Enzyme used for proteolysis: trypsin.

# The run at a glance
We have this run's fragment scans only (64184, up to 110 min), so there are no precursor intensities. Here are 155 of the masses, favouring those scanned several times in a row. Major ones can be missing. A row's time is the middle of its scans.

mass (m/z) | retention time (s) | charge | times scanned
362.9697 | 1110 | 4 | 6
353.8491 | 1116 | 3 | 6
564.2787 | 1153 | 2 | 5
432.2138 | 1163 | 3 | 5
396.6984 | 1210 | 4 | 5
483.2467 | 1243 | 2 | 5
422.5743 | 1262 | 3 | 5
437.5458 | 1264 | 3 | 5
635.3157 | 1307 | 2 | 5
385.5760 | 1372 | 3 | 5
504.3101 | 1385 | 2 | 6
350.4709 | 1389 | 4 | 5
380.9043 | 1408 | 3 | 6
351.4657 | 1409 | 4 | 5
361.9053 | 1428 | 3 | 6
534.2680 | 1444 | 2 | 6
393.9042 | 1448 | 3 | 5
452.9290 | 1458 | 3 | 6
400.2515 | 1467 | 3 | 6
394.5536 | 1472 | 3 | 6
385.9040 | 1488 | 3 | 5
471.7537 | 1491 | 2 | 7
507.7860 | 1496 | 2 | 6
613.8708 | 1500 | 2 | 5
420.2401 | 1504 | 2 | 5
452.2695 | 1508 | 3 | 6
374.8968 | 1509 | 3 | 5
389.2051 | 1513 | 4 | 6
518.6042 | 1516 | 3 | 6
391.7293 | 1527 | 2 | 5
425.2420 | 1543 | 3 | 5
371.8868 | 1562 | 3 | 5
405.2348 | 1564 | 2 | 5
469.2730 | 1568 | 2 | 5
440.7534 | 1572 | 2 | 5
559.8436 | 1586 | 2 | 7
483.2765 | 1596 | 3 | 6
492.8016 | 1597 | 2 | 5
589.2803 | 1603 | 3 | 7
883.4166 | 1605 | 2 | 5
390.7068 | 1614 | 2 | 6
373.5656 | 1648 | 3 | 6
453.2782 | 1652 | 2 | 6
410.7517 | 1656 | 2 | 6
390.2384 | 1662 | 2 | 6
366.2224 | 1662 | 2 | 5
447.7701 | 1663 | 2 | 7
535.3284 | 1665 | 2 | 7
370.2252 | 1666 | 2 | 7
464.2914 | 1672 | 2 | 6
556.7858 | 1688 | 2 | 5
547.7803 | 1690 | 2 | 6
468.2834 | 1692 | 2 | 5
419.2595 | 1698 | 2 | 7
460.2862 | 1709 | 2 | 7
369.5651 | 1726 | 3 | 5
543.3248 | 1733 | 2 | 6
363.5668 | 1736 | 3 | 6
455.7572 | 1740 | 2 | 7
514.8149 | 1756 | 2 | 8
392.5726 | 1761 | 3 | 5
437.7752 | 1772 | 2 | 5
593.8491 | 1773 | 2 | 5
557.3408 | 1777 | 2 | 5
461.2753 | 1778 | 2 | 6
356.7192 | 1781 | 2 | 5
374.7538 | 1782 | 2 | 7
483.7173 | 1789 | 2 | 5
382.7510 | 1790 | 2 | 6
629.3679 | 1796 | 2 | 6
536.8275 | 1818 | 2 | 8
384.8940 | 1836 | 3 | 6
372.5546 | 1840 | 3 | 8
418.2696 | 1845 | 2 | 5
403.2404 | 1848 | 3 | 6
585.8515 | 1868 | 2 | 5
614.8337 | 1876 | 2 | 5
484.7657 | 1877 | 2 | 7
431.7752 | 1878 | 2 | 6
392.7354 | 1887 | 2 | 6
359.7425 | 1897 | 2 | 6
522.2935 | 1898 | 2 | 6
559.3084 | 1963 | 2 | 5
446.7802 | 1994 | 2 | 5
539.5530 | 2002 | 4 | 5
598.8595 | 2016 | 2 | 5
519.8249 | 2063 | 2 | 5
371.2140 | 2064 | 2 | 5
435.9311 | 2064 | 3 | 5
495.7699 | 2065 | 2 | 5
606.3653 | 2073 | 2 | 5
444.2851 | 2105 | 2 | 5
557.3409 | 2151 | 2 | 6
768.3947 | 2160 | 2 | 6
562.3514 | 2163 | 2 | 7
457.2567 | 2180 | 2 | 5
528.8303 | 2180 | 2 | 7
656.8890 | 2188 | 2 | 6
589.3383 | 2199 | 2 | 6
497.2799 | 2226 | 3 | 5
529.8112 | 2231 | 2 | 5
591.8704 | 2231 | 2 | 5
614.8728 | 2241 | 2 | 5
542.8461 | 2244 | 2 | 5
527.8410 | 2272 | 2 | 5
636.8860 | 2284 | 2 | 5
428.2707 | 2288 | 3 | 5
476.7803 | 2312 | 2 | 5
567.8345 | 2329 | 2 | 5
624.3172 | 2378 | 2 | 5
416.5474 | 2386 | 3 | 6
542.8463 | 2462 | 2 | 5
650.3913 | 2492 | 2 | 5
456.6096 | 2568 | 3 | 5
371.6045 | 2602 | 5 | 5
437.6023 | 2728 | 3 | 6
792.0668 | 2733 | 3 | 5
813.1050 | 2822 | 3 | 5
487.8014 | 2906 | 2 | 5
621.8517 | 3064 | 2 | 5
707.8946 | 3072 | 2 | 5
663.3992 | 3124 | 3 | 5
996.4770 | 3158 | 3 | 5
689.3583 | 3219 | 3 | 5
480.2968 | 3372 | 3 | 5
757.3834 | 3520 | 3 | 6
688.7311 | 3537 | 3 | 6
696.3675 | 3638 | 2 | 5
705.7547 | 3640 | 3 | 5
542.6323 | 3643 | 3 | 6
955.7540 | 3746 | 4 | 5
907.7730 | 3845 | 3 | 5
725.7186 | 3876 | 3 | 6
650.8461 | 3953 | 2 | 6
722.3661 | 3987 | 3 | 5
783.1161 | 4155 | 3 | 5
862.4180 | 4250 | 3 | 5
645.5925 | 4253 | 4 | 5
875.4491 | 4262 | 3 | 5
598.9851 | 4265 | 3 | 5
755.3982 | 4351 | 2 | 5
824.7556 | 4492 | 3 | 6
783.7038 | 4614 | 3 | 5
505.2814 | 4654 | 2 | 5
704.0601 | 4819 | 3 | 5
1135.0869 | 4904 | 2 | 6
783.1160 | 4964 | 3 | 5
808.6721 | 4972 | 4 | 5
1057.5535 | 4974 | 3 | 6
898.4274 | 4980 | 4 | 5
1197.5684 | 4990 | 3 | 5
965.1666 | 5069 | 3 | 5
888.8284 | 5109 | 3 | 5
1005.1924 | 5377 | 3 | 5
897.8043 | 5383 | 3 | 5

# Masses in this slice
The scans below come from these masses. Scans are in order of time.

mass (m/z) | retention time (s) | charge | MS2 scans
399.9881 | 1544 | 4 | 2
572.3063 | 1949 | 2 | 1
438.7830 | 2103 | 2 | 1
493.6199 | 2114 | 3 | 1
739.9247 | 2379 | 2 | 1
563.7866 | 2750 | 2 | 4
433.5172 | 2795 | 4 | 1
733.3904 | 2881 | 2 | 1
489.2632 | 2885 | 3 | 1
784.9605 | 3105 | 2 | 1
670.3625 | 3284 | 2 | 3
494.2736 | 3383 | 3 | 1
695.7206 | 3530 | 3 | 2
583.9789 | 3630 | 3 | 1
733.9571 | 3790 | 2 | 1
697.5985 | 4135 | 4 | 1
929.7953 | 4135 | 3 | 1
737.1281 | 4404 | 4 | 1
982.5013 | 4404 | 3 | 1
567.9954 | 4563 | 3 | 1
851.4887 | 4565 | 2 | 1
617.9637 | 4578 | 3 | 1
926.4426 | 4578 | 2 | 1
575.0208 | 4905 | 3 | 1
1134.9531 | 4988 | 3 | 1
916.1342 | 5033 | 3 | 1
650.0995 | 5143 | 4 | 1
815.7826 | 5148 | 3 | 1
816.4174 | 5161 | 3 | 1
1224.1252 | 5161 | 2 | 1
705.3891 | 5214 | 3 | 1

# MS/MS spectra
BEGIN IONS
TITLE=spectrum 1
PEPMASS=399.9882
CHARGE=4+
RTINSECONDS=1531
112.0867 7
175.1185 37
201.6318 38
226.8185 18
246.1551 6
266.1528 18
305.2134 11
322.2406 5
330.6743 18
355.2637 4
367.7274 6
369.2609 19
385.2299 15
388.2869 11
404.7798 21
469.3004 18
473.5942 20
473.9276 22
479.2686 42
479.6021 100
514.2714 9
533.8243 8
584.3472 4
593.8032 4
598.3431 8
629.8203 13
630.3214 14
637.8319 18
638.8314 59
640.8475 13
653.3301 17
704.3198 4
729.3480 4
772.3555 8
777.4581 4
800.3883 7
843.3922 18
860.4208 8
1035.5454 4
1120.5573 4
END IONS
Interpreted peaks: y1 at 175.1185, y3(2+) at 201.6318, y4(2+) at 266.1528, y5(2+) at 330.6743, y7 at 860.4208, b1(2+) at 369.2609, b2(2+) at 404.7798, b3(2+) at 469.3004, b4(2+) at 533.8243, b5(2+) at 598.3431, y3-NH3 at 385.2299, y4-NH3 at 514.2714, y6-NH3 at 772.3555, y7-NH3 at 843.3922, imm R-NH3 at 112.0867, cleaved tag at 305.2134
Matches:
- (+304.21)-K(+304.21)AEEEARR	confident

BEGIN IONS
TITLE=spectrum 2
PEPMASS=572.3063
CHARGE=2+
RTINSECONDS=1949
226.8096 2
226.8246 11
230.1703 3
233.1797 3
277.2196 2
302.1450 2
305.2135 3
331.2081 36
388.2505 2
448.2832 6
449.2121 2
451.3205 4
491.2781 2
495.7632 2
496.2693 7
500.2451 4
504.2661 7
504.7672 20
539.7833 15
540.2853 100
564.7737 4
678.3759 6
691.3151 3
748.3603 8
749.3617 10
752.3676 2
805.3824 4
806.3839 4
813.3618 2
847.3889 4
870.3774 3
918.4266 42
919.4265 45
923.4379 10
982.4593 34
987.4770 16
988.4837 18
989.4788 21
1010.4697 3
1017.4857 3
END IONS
Interpreted peaks: y7 at 752.3676, b4 at 678.3759, y3-NH3 at 302.1450, y4-NH3 at 449.2121, cleaved tag at 305.2135
Matches:
- (+304.21)-SASQFGSR	fairly confident

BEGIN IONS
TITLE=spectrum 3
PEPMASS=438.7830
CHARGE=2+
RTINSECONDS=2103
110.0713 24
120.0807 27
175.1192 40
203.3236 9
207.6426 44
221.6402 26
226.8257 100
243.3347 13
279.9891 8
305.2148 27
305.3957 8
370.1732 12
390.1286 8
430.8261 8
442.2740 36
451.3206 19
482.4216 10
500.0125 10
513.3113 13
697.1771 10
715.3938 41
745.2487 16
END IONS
Interpreted peaks: none made
Matches: no reliable match

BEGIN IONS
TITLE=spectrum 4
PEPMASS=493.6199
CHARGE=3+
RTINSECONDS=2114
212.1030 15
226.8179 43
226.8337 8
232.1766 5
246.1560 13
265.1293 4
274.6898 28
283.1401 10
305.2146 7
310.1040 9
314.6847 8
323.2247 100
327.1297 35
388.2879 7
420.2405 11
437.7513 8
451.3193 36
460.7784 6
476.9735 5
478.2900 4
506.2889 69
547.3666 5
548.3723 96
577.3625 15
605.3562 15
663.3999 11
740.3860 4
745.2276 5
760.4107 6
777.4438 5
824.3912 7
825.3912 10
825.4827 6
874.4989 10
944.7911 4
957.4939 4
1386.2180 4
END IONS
Interpreted peaks: y1 at 451.3193, y2 at 548.3723, y2(2+) at 274.6898, y3 at 663.3999, y4 at 777.4438, y5 at 874.4989, y5(2+) at 437.7513, b2 at 506.2889, b3 at 605.3562, y4-NH3 at 760.4107, a2 at 478.2900, a3 at 577.3625, internal PN at 212.1030, internal PND at 327.1297, cleaved tag at 305.2146
Matches:
- (+304.21)-NSVPNDPK(+304.21)	confident

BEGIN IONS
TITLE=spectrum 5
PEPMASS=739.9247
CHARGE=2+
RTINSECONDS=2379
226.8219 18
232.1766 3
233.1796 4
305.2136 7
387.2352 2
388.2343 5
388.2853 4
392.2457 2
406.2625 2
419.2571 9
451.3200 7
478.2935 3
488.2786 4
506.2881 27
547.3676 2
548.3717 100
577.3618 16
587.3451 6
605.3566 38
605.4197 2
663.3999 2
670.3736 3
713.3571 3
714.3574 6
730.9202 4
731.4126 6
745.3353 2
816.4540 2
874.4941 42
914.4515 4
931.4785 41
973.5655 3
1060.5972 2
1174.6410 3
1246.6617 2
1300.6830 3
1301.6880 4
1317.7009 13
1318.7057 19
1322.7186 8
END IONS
Same neutral mass as scan 4, at another charge, but 4 min later. The peaks in common include that scan's b2, b3, y1, y2, y3 and y5.
Interpreted peaks: y1 at 451.3200, y2 at 548.3717, y3 at 663.3999, y5 at 874.4941, y6 at 973.5655, y7 at 1060.5972, b1 at 419.2571, b2 at 506.2881, b3 at 605.3566, b5 at 816.4540, b6 at 931.4785, b2-H2O at 488.2786, b3-H2O at 587.3451, b6-NH3 at 914.4515, a2 at 478.2935, a3 at 577.3618, precursor-H2O(2+) at 730.9202, precursor-NH3(2+) at 731.4126, cleaved tag at 305.2136
Matches:
- (+304.21)-NSVPNDPK(+304.21)	confident

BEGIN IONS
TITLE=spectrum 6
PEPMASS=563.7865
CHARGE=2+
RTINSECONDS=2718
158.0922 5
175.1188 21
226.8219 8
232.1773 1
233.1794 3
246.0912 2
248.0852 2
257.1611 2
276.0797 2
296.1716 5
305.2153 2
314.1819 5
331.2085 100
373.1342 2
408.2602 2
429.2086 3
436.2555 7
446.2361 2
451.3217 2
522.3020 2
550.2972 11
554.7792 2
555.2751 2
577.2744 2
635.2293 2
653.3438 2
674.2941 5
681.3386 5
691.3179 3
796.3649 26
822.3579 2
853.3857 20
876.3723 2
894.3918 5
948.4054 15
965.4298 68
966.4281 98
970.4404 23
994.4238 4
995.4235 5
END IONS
Interpreted peaks: y1 at 175.1188, y3 at 331.2085, y4 at 446.2361, y5 at 577.2744, y6 at 691.3179, b1 at 436.2555, b2 at 550.2972, b3 at 681.3386, b4 at 796.3649, b5 at 853.3857, y1-NH3 at 158.0922, y2-NH3 at 257.1611, y3-NH3 at 314.1819, y4-NH3 at 429.2086, y6-NH3 at 674.2941, a1 at 408.2602, a2 at 522.3020, a3 at 653.3438, precursor-H2O(2+) at 554.7792, precursor-NH3(2+) at 555.2751, internal NM at 246.0912, cleaved tag at 305.2153
Matches:
- (+304.21)-MNMDGVR	confident

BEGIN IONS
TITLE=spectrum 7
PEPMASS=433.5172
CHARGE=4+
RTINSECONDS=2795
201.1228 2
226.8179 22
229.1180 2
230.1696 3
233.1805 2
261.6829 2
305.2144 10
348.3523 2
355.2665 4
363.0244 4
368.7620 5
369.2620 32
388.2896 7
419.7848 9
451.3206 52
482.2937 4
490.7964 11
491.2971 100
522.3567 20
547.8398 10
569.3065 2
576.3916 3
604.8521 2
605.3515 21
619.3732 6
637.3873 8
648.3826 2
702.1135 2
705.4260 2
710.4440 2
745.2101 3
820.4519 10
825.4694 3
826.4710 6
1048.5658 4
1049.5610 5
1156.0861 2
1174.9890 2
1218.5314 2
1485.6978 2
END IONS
Interpreted peaks: y1 at 451.3206, y2 at 522.3567, y2(2+) at 261.6829, y3 at 637.3873, b1(2+) at 369.2620, b3(2+) at 491.2971, b4(2+) at 547.8398, b5(2+) at 605.3515, y3-H2O at 619.3732, b3-H2O(2+) at 482.2937, internal DL-CO at 201.1228, internal DL at 229.1180, cleaved tag at 305.2144
Matches:
- (+304.21)-K(+304.21)EDLDAK(+304.21)	confident

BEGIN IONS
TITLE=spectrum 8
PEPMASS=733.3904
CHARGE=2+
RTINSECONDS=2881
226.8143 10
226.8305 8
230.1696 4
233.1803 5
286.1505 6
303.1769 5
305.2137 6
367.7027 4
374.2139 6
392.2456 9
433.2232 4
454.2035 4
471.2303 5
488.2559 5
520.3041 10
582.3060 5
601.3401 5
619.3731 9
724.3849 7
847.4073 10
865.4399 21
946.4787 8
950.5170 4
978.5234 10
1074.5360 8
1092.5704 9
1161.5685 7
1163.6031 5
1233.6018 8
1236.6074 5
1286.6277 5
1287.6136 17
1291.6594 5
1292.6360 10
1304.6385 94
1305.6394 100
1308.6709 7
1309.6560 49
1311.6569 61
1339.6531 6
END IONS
Interpreted peaks: y2 at 303.1769, y3 at 374.2139, y4 at 488.2559, y5 at 601.3401, y7 at 847.4073, y8 at 946.4787, y9 at 1074.5360, b1 at 392.2456, b2 at 520.3041, b3 at 619.3731, b5 at 865.4399, b6 at 978.5234, b7 at 1092.5704, b8 at 1163.6031, b9 at 1291.6594, y2-NH3 at 286.1505, y4-NH3 at 471.2303, precursor-H2O(2+) at 724.3849, cleaved tag at 305.2137
Matches:
- (+304.21)-SQVDMLNAQR	confident

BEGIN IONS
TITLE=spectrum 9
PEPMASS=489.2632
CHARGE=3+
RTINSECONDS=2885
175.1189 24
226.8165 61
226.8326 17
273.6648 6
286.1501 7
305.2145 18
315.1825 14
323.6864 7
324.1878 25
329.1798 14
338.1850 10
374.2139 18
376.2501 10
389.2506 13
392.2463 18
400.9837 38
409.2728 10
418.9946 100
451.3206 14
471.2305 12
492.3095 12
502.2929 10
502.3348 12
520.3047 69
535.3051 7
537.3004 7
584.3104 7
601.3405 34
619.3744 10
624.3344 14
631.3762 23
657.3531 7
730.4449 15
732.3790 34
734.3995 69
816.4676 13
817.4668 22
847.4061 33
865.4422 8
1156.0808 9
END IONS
The same neutral mass as scan 8, in a different charge state and at about the same time. Recurring here: scan 8's b1, b2, b3, b5, y3, y5 and y7.
Interpreted peaks: y1 at 175.1189, y3 at 374.2139, y5 at 601.3405, y6 at 732.3790, y7 at 847.4061, b1 at 392.2463, b2 at 520.3047, b3 at 619.3744, b4 at 734.3995, b5 at 865.4422, y2-NH3 at 286.1501, y4-NH3 at 471.2305, y5-NH3 at 584.3104, b2-H2O at 502.2929, a2 at 492.3095, cleaved tag at 305.2145
Matches:
- (+304.21)-SQVDMLNAQR	confident

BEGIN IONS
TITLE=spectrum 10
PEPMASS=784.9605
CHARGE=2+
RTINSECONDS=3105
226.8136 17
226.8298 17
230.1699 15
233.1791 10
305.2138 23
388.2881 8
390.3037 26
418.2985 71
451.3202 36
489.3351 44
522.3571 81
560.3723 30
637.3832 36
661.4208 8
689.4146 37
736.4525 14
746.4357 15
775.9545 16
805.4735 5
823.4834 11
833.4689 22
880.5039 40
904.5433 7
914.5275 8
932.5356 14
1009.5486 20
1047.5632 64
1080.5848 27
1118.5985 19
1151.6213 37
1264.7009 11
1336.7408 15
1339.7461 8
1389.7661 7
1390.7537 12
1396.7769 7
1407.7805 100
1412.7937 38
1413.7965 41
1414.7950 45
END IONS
Interpreted peaks: y1 at 451.3202, y2 at 522.3571, y3 at 637.3832, y4 at 736.4525, y5 at 823.4834, y6 at 880.5039, y7 at 1009.5486, y8 at 1080.5848, y9 at 1151.6213, b1 at 418.2985, b2 at 489.3351, b3 at 560.3723, b4 at 689.4146, b5 at 746.4357, b6 at 833.4689, b7 at 932.5356, b8 at 1047.5632, b9 at 1118.5985, y5-H2O at 805.4735, b7-H2O at 914.5275, a1 at 390.3037, a4 at 661.4208, a7 at 904.5433, precursor-H2O(2+) at 775.9545, cleaved tag at 305.2138
Matches:
- (+304.21)-LAAEGSVDAK(+304.21)	confident

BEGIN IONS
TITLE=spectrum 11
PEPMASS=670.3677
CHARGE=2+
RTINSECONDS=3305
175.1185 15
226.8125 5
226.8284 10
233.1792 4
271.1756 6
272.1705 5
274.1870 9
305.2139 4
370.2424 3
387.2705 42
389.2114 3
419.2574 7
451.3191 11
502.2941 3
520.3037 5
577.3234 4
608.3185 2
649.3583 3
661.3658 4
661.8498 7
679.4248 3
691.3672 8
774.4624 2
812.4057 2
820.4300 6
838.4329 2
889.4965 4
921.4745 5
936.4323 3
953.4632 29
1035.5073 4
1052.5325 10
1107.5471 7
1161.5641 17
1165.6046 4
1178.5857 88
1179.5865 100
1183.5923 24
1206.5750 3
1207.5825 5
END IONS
Interpreted peaks: y1 at 175.1185, y3 at 387.2705, y4 at 502.2941, y5 at 649.3583, y7 at 820.4300, y8 at 921.4745, b1 at 419.2574, b2 at 520.3037, b3 at 577.3234, b4 at 691.3672, b5 at 838.4329, b6 at 953.4632, b7 at 1052.5325, b8 at 1165.6046, y2-NH3 at 271.1756, y3-NH3 at 370.2424, b6-NH3 at 936.4323, b7-NH3 at 1035.5073, precursor-H2O(2+) at 661.3658, precursor-NH3(2+) at 661.8498, cleaved tag at 305.2139
Matches:
- (+304.21)-NTGNFDVIR	confident

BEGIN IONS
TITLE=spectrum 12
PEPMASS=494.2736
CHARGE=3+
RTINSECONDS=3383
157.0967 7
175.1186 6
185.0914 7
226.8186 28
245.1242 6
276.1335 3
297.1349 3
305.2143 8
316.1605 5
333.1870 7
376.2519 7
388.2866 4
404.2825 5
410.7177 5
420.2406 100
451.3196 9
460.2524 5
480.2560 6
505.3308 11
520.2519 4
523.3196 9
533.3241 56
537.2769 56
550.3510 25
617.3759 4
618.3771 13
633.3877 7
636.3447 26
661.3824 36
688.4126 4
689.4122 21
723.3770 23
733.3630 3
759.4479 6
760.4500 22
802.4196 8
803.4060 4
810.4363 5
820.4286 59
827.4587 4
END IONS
Interpreted peaks: y1 at 175.1186, y3 at 333.1870, y4 at 480.2560, y5 at 537.2769, y6 at 636.3447, y7 at 723.3770, y8 at 820.4286, y8(2+) at 410.7177, b1 at 420.2406, b2 at 533.3241, b3 at 661.3824, y2-NH3 at 245.1242, y3-NH3 at 316.1605, y5-NH3 at 520.2519, y8-H2O at 802.4196, y8-NH3 at 803.4060, b5-H2O at 827.4587, a2 at 505.3308, a3 at 633.3877, internal VG at 157.0967, internal PS at 185.0914, internal GFA at 276.1335, cleaved tag at 305.2143
Matches:
- (+304.21)-DIQPSVGFASR	confident

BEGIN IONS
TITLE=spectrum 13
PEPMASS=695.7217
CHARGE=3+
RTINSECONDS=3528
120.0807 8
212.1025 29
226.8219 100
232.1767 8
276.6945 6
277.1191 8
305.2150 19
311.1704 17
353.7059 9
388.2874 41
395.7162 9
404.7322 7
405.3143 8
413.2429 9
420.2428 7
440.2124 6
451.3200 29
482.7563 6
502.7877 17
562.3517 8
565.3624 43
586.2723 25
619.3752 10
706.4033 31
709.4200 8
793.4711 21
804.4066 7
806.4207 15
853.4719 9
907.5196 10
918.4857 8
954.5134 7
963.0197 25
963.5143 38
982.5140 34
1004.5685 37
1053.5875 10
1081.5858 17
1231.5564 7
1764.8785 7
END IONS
Interpreted peaks: y1 at 451.3200, y2 at 565.3624, y4 at 793.4711, y5 at 907.5196, y6 at 1004.5685, y6(2+) at 502.7877, b4 at 706.4033, b4(2+) at 353.7059, b5 at 853.4719, b6 at 982.5140, b7 at 1081.5858, b6-H2O(2+) at 482.7563, a7 at 1053.5875, internal VPN at 311.1704, internal EVPN at 440.2124, internal GEK(+304.21) at 619.3752, internal EK(+304.21)F at 709.4200, imm F at 120.0807, cleaved tag at 305.2150
Matches:
- SGEK(+304.21)FEVPNVENK(+304.21)	confident

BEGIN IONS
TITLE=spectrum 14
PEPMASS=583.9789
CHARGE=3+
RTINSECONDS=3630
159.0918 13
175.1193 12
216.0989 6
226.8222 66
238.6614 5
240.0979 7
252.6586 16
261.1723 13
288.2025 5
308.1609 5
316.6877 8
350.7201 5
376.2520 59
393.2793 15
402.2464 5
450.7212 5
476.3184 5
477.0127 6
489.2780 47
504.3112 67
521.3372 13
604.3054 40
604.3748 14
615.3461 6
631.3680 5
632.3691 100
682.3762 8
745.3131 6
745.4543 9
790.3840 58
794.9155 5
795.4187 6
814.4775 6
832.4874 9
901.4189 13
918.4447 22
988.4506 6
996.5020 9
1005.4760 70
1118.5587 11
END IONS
Interpreted peaks: y1 at 175.1193, y2 at 288.2025, y3 at 402.2464, y4 at 489.2780, y5 at 604.3054, y6 at 790.3840, y7 at 918.4447, y8 at 1005.4760, y9 at 1118.5587, b1 at 376.2520, b2 at 504.3112, b3 at 632.3691, b4 at 745.4543, b5 at 832.4874, y7-NH3 at 901.4189, y7-H2O(2+) at 450.7212, y8-NH3 at 988.4506, b3-NH3 at 615.3461, b5-H2O at 814.4775, a2 at 476.3184, a3 at 604.3748, internal SQ at 216.0989, imm W at 159.0918
Matches:
- (+304.21)-AQQISQWDSNLR	confident

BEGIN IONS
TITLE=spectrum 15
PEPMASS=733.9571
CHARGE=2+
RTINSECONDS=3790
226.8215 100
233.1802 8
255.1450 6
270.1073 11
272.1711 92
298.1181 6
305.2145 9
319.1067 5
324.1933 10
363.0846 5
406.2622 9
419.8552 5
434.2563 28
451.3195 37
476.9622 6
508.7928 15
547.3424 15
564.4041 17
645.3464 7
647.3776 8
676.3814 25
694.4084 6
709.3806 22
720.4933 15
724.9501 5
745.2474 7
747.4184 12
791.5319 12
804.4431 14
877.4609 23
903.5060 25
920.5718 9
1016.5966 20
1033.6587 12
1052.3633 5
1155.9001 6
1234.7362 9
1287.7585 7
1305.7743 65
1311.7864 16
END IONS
Interpreted peaks: y1 at 451.3195, y2 at 564.4041, y4 at 720.4933, y5 at 791.5319, y6 at 920.5718, y7 at 1033.6587, b1 at 434.2563, b2 at 547.3424, b3 at 676.3814, b4 at 747.4184, b5 at 804.4431, b6 at 903.5060, b7 at 1016.5966, a1 at 406.2622, precursor-H2O(2+) at 724.9501, cleaved tag at 305.2145
Matches:
- (+304.21)-EIEAGVLK(+304.21)	confident

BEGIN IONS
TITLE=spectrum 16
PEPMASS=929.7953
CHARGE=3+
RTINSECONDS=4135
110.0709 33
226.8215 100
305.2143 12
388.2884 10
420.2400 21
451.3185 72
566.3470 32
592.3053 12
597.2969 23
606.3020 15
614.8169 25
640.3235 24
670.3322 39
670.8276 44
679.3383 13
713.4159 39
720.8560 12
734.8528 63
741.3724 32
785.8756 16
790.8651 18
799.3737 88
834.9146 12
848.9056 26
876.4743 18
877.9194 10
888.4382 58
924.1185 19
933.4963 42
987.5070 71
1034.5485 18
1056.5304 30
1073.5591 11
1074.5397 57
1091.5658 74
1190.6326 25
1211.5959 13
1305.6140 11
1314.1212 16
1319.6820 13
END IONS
Interpreted peaks: y1 at 451.3185, y2 at 566.3470, y3 at 713.4159, y4 at 876.4743, y5 at 933.4963, y6 at 1034.5485, y7 at 1091.5658, y8 at 1190.6326, y9 at 1319.6820, b1 at 420.2400, b3 at 640.3235, b4 at 741.3724, b5 at 888.4382, b6 at 987.5070, b7 at 1074.5397, b8 at 1211.5959, b8(2+) at 606.3020, b9(2+) at 670.3322, b10(2+) at 734.8528, b11(2+) at 799.3737, b12(2+) at 848.9056, y7-H2O at 1073.5591, b7-H2O at 1056.5304, b8-H2O(2+) at 597.2969, b11-NH3(2+) at 790.8651, precursor-NH3(3+) at 924.1185, imm H at 110.0709, cleaved tag at 305.2143, b9(2+) iso1 at 670.8276
Matches:
- (+304.21)-DGYTFVSHQQ(+0.98)EVGTGYFDK(+304.21)	leaning
- (+304.21)-DGYTFVSHQ(+0.98)QEVGTGYFDK(+304.21)	doubtful
These differ only in where the modification sits.

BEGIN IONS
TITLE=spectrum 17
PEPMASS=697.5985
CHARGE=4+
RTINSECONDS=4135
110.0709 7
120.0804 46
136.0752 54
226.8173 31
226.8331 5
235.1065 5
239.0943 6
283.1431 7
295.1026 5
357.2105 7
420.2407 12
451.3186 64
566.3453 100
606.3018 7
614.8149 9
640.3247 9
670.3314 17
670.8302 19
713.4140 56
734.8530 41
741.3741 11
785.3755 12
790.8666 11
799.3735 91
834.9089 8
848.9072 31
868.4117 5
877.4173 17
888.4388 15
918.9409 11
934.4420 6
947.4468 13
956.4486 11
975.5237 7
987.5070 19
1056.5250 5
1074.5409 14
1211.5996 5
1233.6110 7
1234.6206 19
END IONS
Interpreted peaks: y1 at 451.3186, y2 at 566.3453, y3 at 713.4140, y3(2+) at 357.2105, b1 at 420.2407, b3 at 640.3247, b4 at 741.3741, b5 at 888.4388, b6 at 987.5070, b7 at 1074.5409, b8 at 1211.5996, b8(2+) at 606.3018, b9(2+) at 670.3314, b10(2+) at 734.8530, b11(2+) at 799.3735, b12(2+) at 848.9072, b13(2+) at 877.4173, b15(2+) at 956.4486, b7-H2O at 1056.5250, b11-NH3(2+) at 790.8666, b13-H2O(2+) at 868.4117, b14-H2O(2+) at 918.9409, b15-H2O(2+) at 947.4468, imm H at 110.0709, imm F at 120.0804, imm Y at 136.0752, b9(2+) iso1 at 670.8302
Matches:
- (+304.21)-DGYTFVSHQQ(+0.98)EVGTGYFDK(+304.21)	leaning
- (+304.21)-DGYTFVSHQ(+0.98)QEVGTGYFDK(+304.21)	doubtful
These differ only in where the modification sits.

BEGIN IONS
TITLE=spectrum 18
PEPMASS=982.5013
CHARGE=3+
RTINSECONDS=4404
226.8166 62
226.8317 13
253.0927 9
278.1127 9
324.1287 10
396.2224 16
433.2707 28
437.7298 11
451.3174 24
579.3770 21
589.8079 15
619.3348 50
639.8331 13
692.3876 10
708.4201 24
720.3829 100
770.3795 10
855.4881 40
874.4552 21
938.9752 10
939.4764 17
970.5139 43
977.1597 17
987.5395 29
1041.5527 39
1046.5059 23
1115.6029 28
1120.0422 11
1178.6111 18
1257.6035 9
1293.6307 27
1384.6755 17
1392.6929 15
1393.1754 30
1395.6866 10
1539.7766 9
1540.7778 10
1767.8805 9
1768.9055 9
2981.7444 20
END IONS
Interpreted peaks: y1 at 451.3174, y2 at 579.3770, y3 at 708.4201, y4 at 855.4881, y5 at 970.5139, y6 at 1041.5527, y7 at 1178.6111, y7(2+) at 589.8079, y8 at 1293.6307, b1 at 433.2707, b3 at 619.3348, b4 at 720.3829, b6 at 874.4552, b7 at 987.5395, b8 at 1115.6029, b10 at 1392.6929, b11 at 1539.7766, b13 at 1767.8805, a4 at 692.3876, internal DH at 253.0927, internal YN at 278.1127, internal DHA at 324.1287, internal PGLQ at 396.2224, b11 iso1 at 1540.7778
Matches:
- (+304.21)-QGETPGLQYNFIDHADFEQK(+304.21)	confident

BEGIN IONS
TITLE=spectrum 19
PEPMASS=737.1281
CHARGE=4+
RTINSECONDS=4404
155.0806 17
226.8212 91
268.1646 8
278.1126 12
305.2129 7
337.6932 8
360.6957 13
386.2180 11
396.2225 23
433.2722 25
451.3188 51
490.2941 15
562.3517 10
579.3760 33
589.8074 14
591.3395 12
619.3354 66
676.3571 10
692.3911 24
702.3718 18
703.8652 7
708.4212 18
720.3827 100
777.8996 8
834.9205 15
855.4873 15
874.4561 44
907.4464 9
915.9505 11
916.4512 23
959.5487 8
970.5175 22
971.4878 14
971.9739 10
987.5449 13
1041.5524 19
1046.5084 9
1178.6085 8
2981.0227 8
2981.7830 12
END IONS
Same neutral mass as scan 18, in a different charge state and at about the same time. The peaks in common include scan 18's y1, y2, y3, y4, y5, y6, y7 and y7(2+).
Interpreted peaks: y1 at 451.3188, y2 at 579.3760, y3 at 708.4212, y4 at 855.4873, y5 at 970.5175, y6 at 1041.5524, y7 at 1178.6085, y7(2+) at 589.8074, y9(2+) at 703.8652, y12(2+) at 915.9505, b1 at 433.2722, b2 at 490.2941, b3 at 619.3354, b4 at 720.3827, b6 at 874.4561, b7 at 987.5449, y2-NH3 at 562.3517, b4-H2O at 702.3718, a3 at 591.3395, a4 at 692.3911, a7 at 959.5487, internal PG at 155.0806, internal PGL at 268.1646, internal YN at 278.1126, internal PGLQ at 396.2225, cleaved tag at 305.2129, y12(2+) iso1 at 916.4512
Matches:
- (+304.21)-QGETPGLQYNFIDHADFEQK(+304.21)	confident

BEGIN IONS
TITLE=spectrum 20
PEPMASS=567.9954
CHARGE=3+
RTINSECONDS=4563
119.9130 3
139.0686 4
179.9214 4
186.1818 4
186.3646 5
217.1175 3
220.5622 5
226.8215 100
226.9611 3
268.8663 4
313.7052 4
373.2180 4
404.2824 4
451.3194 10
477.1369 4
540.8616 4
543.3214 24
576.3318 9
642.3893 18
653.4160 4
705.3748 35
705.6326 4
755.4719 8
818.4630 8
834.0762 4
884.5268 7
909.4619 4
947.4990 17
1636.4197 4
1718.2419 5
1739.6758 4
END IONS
Interpreted peaks: y2 at 217.1175, y3 at 373.2180, y5 at 543.3214, y6 at 642.3893, y7 at 755.4719, y8 at 884.5268, b1 at 404.2824, b3 at 576.3318, b4 at 705.3748, b5 at 818.4630, b6 at 947.4990
Matches:
- (+304.21)-VGDEIEIVGIRPT	confident

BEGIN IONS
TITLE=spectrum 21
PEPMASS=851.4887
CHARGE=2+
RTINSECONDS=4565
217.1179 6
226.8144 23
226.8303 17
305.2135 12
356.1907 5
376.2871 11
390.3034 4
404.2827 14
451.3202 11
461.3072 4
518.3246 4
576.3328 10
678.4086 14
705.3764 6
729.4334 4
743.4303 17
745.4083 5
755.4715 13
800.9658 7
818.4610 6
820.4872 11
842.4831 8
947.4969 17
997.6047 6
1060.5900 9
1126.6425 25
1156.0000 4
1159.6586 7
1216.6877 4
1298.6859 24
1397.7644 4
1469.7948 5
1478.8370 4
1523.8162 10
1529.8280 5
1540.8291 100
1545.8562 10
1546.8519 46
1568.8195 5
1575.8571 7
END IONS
Same neutral mass as scan 20, at another charge and at about the same time. The peaks in common include scan 20's b1, b3, b4, b5, b6, y2 and y7.
Interpreted peaks: y2 at 217.1179, y7 at 755.4715, y9 at 997.6047, y10 at 1126.6425, y12 at 1298.6859, b1 at 404.2827, b2 at 461.3072, b3 at 576.3328, b4 at 705.3764, b5 at 818.4610, b6 at 947.4969, b7 at 1060.5900, b8 at 1159.6586, b9 at 1216.6877, b11(2+) at 743.4303, y3-NH3 at 356.1907, a1 at 376.2871, precursor-H2O(2+) at 842.4831, cleaved tag at 305.2135
Matches:
- (+304.21)-VGDEIEIVGIRPT	confident

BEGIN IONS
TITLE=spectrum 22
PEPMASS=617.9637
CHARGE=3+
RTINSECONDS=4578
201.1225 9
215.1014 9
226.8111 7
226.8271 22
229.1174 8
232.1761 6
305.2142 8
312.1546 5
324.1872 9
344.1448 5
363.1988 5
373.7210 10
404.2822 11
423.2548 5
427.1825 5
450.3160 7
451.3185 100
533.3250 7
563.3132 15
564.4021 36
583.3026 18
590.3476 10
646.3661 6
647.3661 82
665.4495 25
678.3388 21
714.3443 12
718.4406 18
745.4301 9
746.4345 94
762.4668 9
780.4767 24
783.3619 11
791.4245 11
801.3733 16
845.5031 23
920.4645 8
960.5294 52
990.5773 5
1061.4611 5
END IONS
Interpreted peaks: y3 at 363.1988, y5 at 563.3132, y6 at 678.3388, y7 at 791.4245, y8 at 920.4645, b2 at 583.3026, b3 at 714.3443, b4 at 801.3733, b6 at 1061.4611, b4-H2O at 783.3619, cleaved tag at 305.2142
Matches:
- (+304.21)-YDMSMEIDSLTSR	confident

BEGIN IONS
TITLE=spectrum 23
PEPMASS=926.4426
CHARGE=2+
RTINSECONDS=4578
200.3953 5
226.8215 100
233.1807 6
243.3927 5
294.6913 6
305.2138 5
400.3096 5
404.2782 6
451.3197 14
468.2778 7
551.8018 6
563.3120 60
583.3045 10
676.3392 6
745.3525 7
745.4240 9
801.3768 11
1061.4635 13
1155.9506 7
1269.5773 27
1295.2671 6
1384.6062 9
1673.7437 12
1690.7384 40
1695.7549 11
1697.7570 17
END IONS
The same neutral mass as scan 22, at another charge and at about the same time. Recurring here: that scan's b2, b4, b6 and y5.
Interpreted peaks: y5 at 563.3120, y11 at 1269.5773, y12 at 1384.6062, b1 at 468.2778, b2 at 583.3045, b4 at 801.3768, b6 at 1061.4635, cleaved tag at 305.2138
Matches:
- (+304.21)-YDMSMEIDSLTSR	fairly confident

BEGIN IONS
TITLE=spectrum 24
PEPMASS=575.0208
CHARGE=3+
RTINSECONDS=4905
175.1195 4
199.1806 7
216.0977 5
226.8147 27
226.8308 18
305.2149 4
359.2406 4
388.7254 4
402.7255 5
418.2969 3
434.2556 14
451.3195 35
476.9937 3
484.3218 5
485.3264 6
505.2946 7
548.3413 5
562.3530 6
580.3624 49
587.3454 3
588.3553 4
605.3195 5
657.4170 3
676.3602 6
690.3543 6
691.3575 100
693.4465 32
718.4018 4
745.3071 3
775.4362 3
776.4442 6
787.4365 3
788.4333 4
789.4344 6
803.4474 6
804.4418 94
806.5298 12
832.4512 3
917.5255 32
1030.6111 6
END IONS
Interpreted peaks: y1 at 451.3195, y2 at 580.3624, y3 at 693.4465, y4 at 806.5298, b1 at 434.2556, b2 at 505.2946, b4 at 691.3575, b5 at 804.4418, b6 at 917.5255, b7 at 1030.6111, y2-H2O at 562.3530, a3 at 548.3413, a5 at 776.4442, cleaved tag at 305.2149
Matches:
- (+304.21)-EAADIILLEK(+304.21)	confident

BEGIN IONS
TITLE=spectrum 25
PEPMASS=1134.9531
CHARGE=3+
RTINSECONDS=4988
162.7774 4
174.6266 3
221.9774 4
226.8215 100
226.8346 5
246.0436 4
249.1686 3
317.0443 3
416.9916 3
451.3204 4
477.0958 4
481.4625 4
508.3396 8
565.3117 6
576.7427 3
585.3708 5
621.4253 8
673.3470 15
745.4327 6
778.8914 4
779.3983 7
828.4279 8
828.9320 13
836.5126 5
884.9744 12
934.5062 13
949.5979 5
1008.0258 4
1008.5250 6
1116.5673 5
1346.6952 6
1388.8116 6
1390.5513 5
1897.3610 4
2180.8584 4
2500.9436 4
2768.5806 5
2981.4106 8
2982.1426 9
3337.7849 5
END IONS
Interpreted peaks: y1 at 451.3204, y2 at 508.3396, y3 at 621.4253, y5 at 836.5126, y6 at 949.5979, y11 at 1388.8116, b7(2+) at 565.3117, b9(2+) at 673.3470, b11(2+) at 778.8914, b12(2+) at 828.4279, b13(2+) at 884.9744, b14(2+) at 934.5062, b15(2+) at 1008.0258, b11(2+) iso1 at 779.3983, b12(2+) iso1 at 828.9320, b15(2+) iso1 at 1008.5250
Matches:
- (+304.21)-DEVRPIDTDPNVLVM(+15.99)PADGVISQLGK(+304.21)	fairly confident

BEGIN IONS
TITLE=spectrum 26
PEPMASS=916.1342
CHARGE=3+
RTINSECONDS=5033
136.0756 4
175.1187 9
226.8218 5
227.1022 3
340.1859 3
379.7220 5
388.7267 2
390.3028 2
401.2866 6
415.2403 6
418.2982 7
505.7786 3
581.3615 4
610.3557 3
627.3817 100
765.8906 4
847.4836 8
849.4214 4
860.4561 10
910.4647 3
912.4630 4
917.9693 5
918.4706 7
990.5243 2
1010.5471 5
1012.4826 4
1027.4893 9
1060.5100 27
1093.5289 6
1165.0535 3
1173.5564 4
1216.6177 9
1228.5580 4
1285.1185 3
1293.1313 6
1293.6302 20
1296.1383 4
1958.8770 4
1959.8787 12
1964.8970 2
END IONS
Interpreted peaks: y1 at 175.1187, y3 at 401.2866, y5 at 627.3817, y8 at 990.5243, y10 at 1216.6177, y14(2+) at 860.4561, y15(2+) at 917.9693, y19(2+) at 1165.0535, b1 at 418.2982, b2 at 581.3615, b5 at 912.4630, b6 at 1027.4893, b10(2+) at 765.8906, b15(2+) at 1060.5100, b17(2+) at 1173.5564, y5-NH3 at 610.3557, a1 at 390.3028, precursor-NH3(3+) at 910.4647, internal PE at 227.1022, internal PEI at 340.1859, imm Y at 136.0756, y15(2+) iso1 at 918.4706
Matches:
- (+304.21)-LYSEDDFLSRPEFTDPEILR	fairly confident

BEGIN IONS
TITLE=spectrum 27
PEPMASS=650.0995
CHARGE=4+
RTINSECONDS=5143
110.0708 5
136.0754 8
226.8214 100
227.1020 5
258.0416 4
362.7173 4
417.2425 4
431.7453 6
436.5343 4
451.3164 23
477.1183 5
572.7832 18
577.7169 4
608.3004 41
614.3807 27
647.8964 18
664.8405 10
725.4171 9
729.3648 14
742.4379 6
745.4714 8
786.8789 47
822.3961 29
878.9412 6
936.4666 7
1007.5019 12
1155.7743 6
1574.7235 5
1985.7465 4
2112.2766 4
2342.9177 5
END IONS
Interpreted peaks: y1 at 451.3164, y2 at 614.3807, y3 at 742.4379, b5 at 936.4666, b6 at 1007.5019, b7(2+) at 572.7832, b8(2+) at 608.3004, b9(2+) at 664.8405, b10(2+) at 729.3648, b11(2+) at 786.8789, b12(2+) at 822.3961, b13(2+) at 878.9412, y3-NH3 at 725.4171, imm H at 110.0708, imm Y at 136.0754
Matches:
- (+304.21)-MEELEAHAIEN(+0.98)AIVQYK(+304.21)	confident

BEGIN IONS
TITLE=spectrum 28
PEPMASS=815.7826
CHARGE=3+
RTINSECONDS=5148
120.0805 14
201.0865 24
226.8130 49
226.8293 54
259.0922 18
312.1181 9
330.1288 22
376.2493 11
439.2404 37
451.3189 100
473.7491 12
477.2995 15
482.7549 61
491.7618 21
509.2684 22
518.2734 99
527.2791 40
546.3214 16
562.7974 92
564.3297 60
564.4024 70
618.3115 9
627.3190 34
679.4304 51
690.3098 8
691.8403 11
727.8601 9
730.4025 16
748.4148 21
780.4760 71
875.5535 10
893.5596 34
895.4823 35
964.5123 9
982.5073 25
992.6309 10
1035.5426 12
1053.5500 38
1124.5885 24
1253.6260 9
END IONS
Interpreted peaks: y1 at 451.3189, y2 at 564.4024, y3 at 679.4304, y4 at 780.4760, y5 at 893.5596, y6 at 992.6309, y17(2+) at 1035.5426, b1 at 376.2493, b2 at 477.2995, b3 at 564.3297, b5 at 748.4148, b6 at 895.4823, b7 at 982.5073, b8 at 1053.5500, b9 at 1124.5885, b10 at 1253.6260, y5-H2O at 875.5535, b3-H2O at 546.3214, b5-H2O at 730.4025, b7-H2O at 964.5123, internal AE at 201.0865, internal EE at 259.0922, internal AEE-H2O at 312.1181, internal AEE at 330.1288, imm F at 120.0805
Matches:
- (+304.21)-ATSPSFSAAEEAVLTDIK(+304.21)	confident

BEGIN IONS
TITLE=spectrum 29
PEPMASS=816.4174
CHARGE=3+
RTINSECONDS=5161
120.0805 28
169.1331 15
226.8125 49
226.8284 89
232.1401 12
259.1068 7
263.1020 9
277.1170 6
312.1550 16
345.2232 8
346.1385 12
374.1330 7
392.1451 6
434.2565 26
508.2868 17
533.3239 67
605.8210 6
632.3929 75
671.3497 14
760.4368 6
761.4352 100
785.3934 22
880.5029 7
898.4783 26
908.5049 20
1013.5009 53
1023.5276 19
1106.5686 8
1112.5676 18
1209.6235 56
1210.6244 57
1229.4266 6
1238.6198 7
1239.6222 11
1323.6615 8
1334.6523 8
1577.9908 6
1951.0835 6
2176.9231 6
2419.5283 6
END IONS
Interpreted peaks: y2 at 232.1401, y3 at 345.2232, y4 at 508.2868, y5 at 671.3497, y6 at 785.3934, y7 at 898.4783, y8 at 1013.5009, y9 at 1112.5676, y10 at 1209.6235, y11 at 1323.6615, b1 at 434.2565, b2 at 533.3239, b3 at 632.3929, b4 at 761.4352, b5 at 908.5049, b6 at 1023.5276, b8 at 1238.6198, b7-H2O at 1106.5686, a5 at 880.5029, a8 at 1210.6244, internal EF-H2O at 259.1068, internal FD at 263.1020, internal EF at 277.1170, internal PVD at 312.1550, internal EFD-H2O at 374.1330, internal EFD at 392.1451, imm F at 120.0805
Matches:
- (+304.21)-EVVEFDTNPVDLNYYLGR	confident

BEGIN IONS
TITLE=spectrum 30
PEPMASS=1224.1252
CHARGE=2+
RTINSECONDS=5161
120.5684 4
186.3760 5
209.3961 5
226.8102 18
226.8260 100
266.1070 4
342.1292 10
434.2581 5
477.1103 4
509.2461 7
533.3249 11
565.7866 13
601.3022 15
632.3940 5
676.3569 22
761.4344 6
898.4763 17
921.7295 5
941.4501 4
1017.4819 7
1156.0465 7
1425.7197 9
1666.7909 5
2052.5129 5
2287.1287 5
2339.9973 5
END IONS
The same neutral mass as scan 29, at another charge and at about the same time. Shared peaks include that scan's b1, b2, b3, b4 and y7.
Interpreted peaks: y7 at 898.4763, b1 at 434.2581, b2 at 533.3249, b3 at 632.3940, b4 at 761.4344
Matches:
- (+304.21)-EVVEFDTNPVDLNYYLGR	fairly confident

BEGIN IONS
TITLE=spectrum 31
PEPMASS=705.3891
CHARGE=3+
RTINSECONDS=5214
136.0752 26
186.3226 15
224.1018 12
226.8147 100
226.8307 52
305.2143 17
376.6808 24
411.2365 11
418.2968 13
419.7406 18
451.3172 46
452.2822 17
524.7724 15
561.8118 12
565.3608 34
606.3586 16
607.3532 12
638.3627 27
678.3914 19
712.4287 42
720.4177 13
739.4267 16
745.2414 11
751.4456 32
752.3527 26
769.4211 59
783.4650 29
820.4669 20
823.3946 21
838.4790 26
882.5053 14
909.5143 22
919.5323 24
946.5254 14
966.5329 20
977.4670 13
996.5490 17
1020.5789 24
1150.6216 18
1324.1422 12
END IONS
Interpreted peaks: y1 at 451.3172, y2 at 565.3608, y3 at 712.4287, y4 at 783.4650, y5 at 946.5254, b1 at 452.2822, b2 at 638.3627, b3 at 751.4456, b4 at 838.4790, b5 at 909.5143, b6 at 966.5329, b4-H2O at 820.4669, b8-H2O at 1150.6216, imm Y at 136.0752, cleaved tag at 305.2143
Matches:
- (+304.21)-FWLSAGTTYAFNK(+304.21)	confident

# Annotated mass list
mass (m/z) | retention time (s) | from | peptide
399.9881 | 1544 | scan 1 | (+304.21)-K(+304.21)AEEEARR
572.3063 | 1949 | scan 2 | (+304.21)-SASQFGSR
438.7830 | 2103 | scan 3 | unlabelled
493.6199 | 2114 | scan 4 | (+304.21)-NSVPNDPK(+304.21)
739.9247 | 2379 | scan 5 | (+304.21)-NSVPNDPK(+304.21)
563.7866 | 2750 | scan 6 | (+304.21)-MNMDGVR
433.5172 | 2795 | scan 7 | (+304.21)-K(+304.21)EDLDAK(+304.21)
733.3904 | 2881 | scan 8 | (+304.21)-SQVDMLNAQR
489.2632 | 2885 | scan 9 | (+304.21)-SQVDMLNAQR
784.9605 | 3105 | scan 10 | (+304.21)-LAAEGSVDAK(+304.21)
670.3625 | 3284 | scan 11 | (+304.21)-NTGNFDVIR
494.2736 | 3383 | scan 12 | (+304.21)-DIQPSVGFASR
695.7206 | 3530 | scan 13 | SGEK(+304.21)FEVPNVENK(+304.21)
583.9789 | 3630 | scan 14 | (+304.21)-AQQISQWDSNLR
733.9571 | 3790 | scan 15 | (+304.21)-EIEAGVLK(+304.21)
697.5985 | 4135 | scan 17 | (+304.21)-DGYTFVSHQQ(+0.98)EVGTGYFDK(+304.21) (site uncertain)
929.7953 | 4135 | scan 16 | (+304.21)-DGYTFVSHQQ(+0.98)EVGTGYFDK(+304.21) (site uncertain)
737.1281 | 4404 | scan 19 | (+304.21)-QGETPGLQYNFIDHADFEQK(+304.21)
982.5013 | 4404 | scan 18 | (+304.21)-QGETPGLQYNFIDHADFEQK(+304.21)
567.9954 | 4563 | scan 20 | (+304.21)-VGDEIEIVGIRPT
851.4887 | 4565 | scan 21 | (+304.21)-VGDEIEIVGIRPT
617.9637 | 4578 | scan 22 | (+304.21)-YDMSMEIDSLTSR
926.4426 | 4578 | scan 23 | (+304.21)-YDMSMEIDSLTSR
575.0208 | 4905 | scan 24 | (+304.21)-EAADIILLEK(+304.21)
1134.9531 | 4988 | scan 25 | (+304.21)-DEVRPIDTDPNVLVM(+15.99)PADGVISQLGK(+304.21)
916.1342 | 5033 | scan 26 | (+304.21)-LYSEDDFLSRPEFTDPEILR
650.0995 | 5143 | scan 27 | (+304.21)-MEELEAHAIEN(+0.98)AIVQYK(+304.21)
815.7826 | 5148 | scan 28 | (+304.21)-ATSPSFSAAEEAVLTDIK(+304.21)
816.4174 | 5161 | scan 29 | (+304.21)-EVVEFDTNPVDLNYYLGR
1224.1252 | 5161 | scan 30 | (+304.21)-EVVEFDTNPVDLNYYLGR
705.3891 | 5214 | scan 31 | (+304.21)-FWLSAGTTYAFNK(+304.21)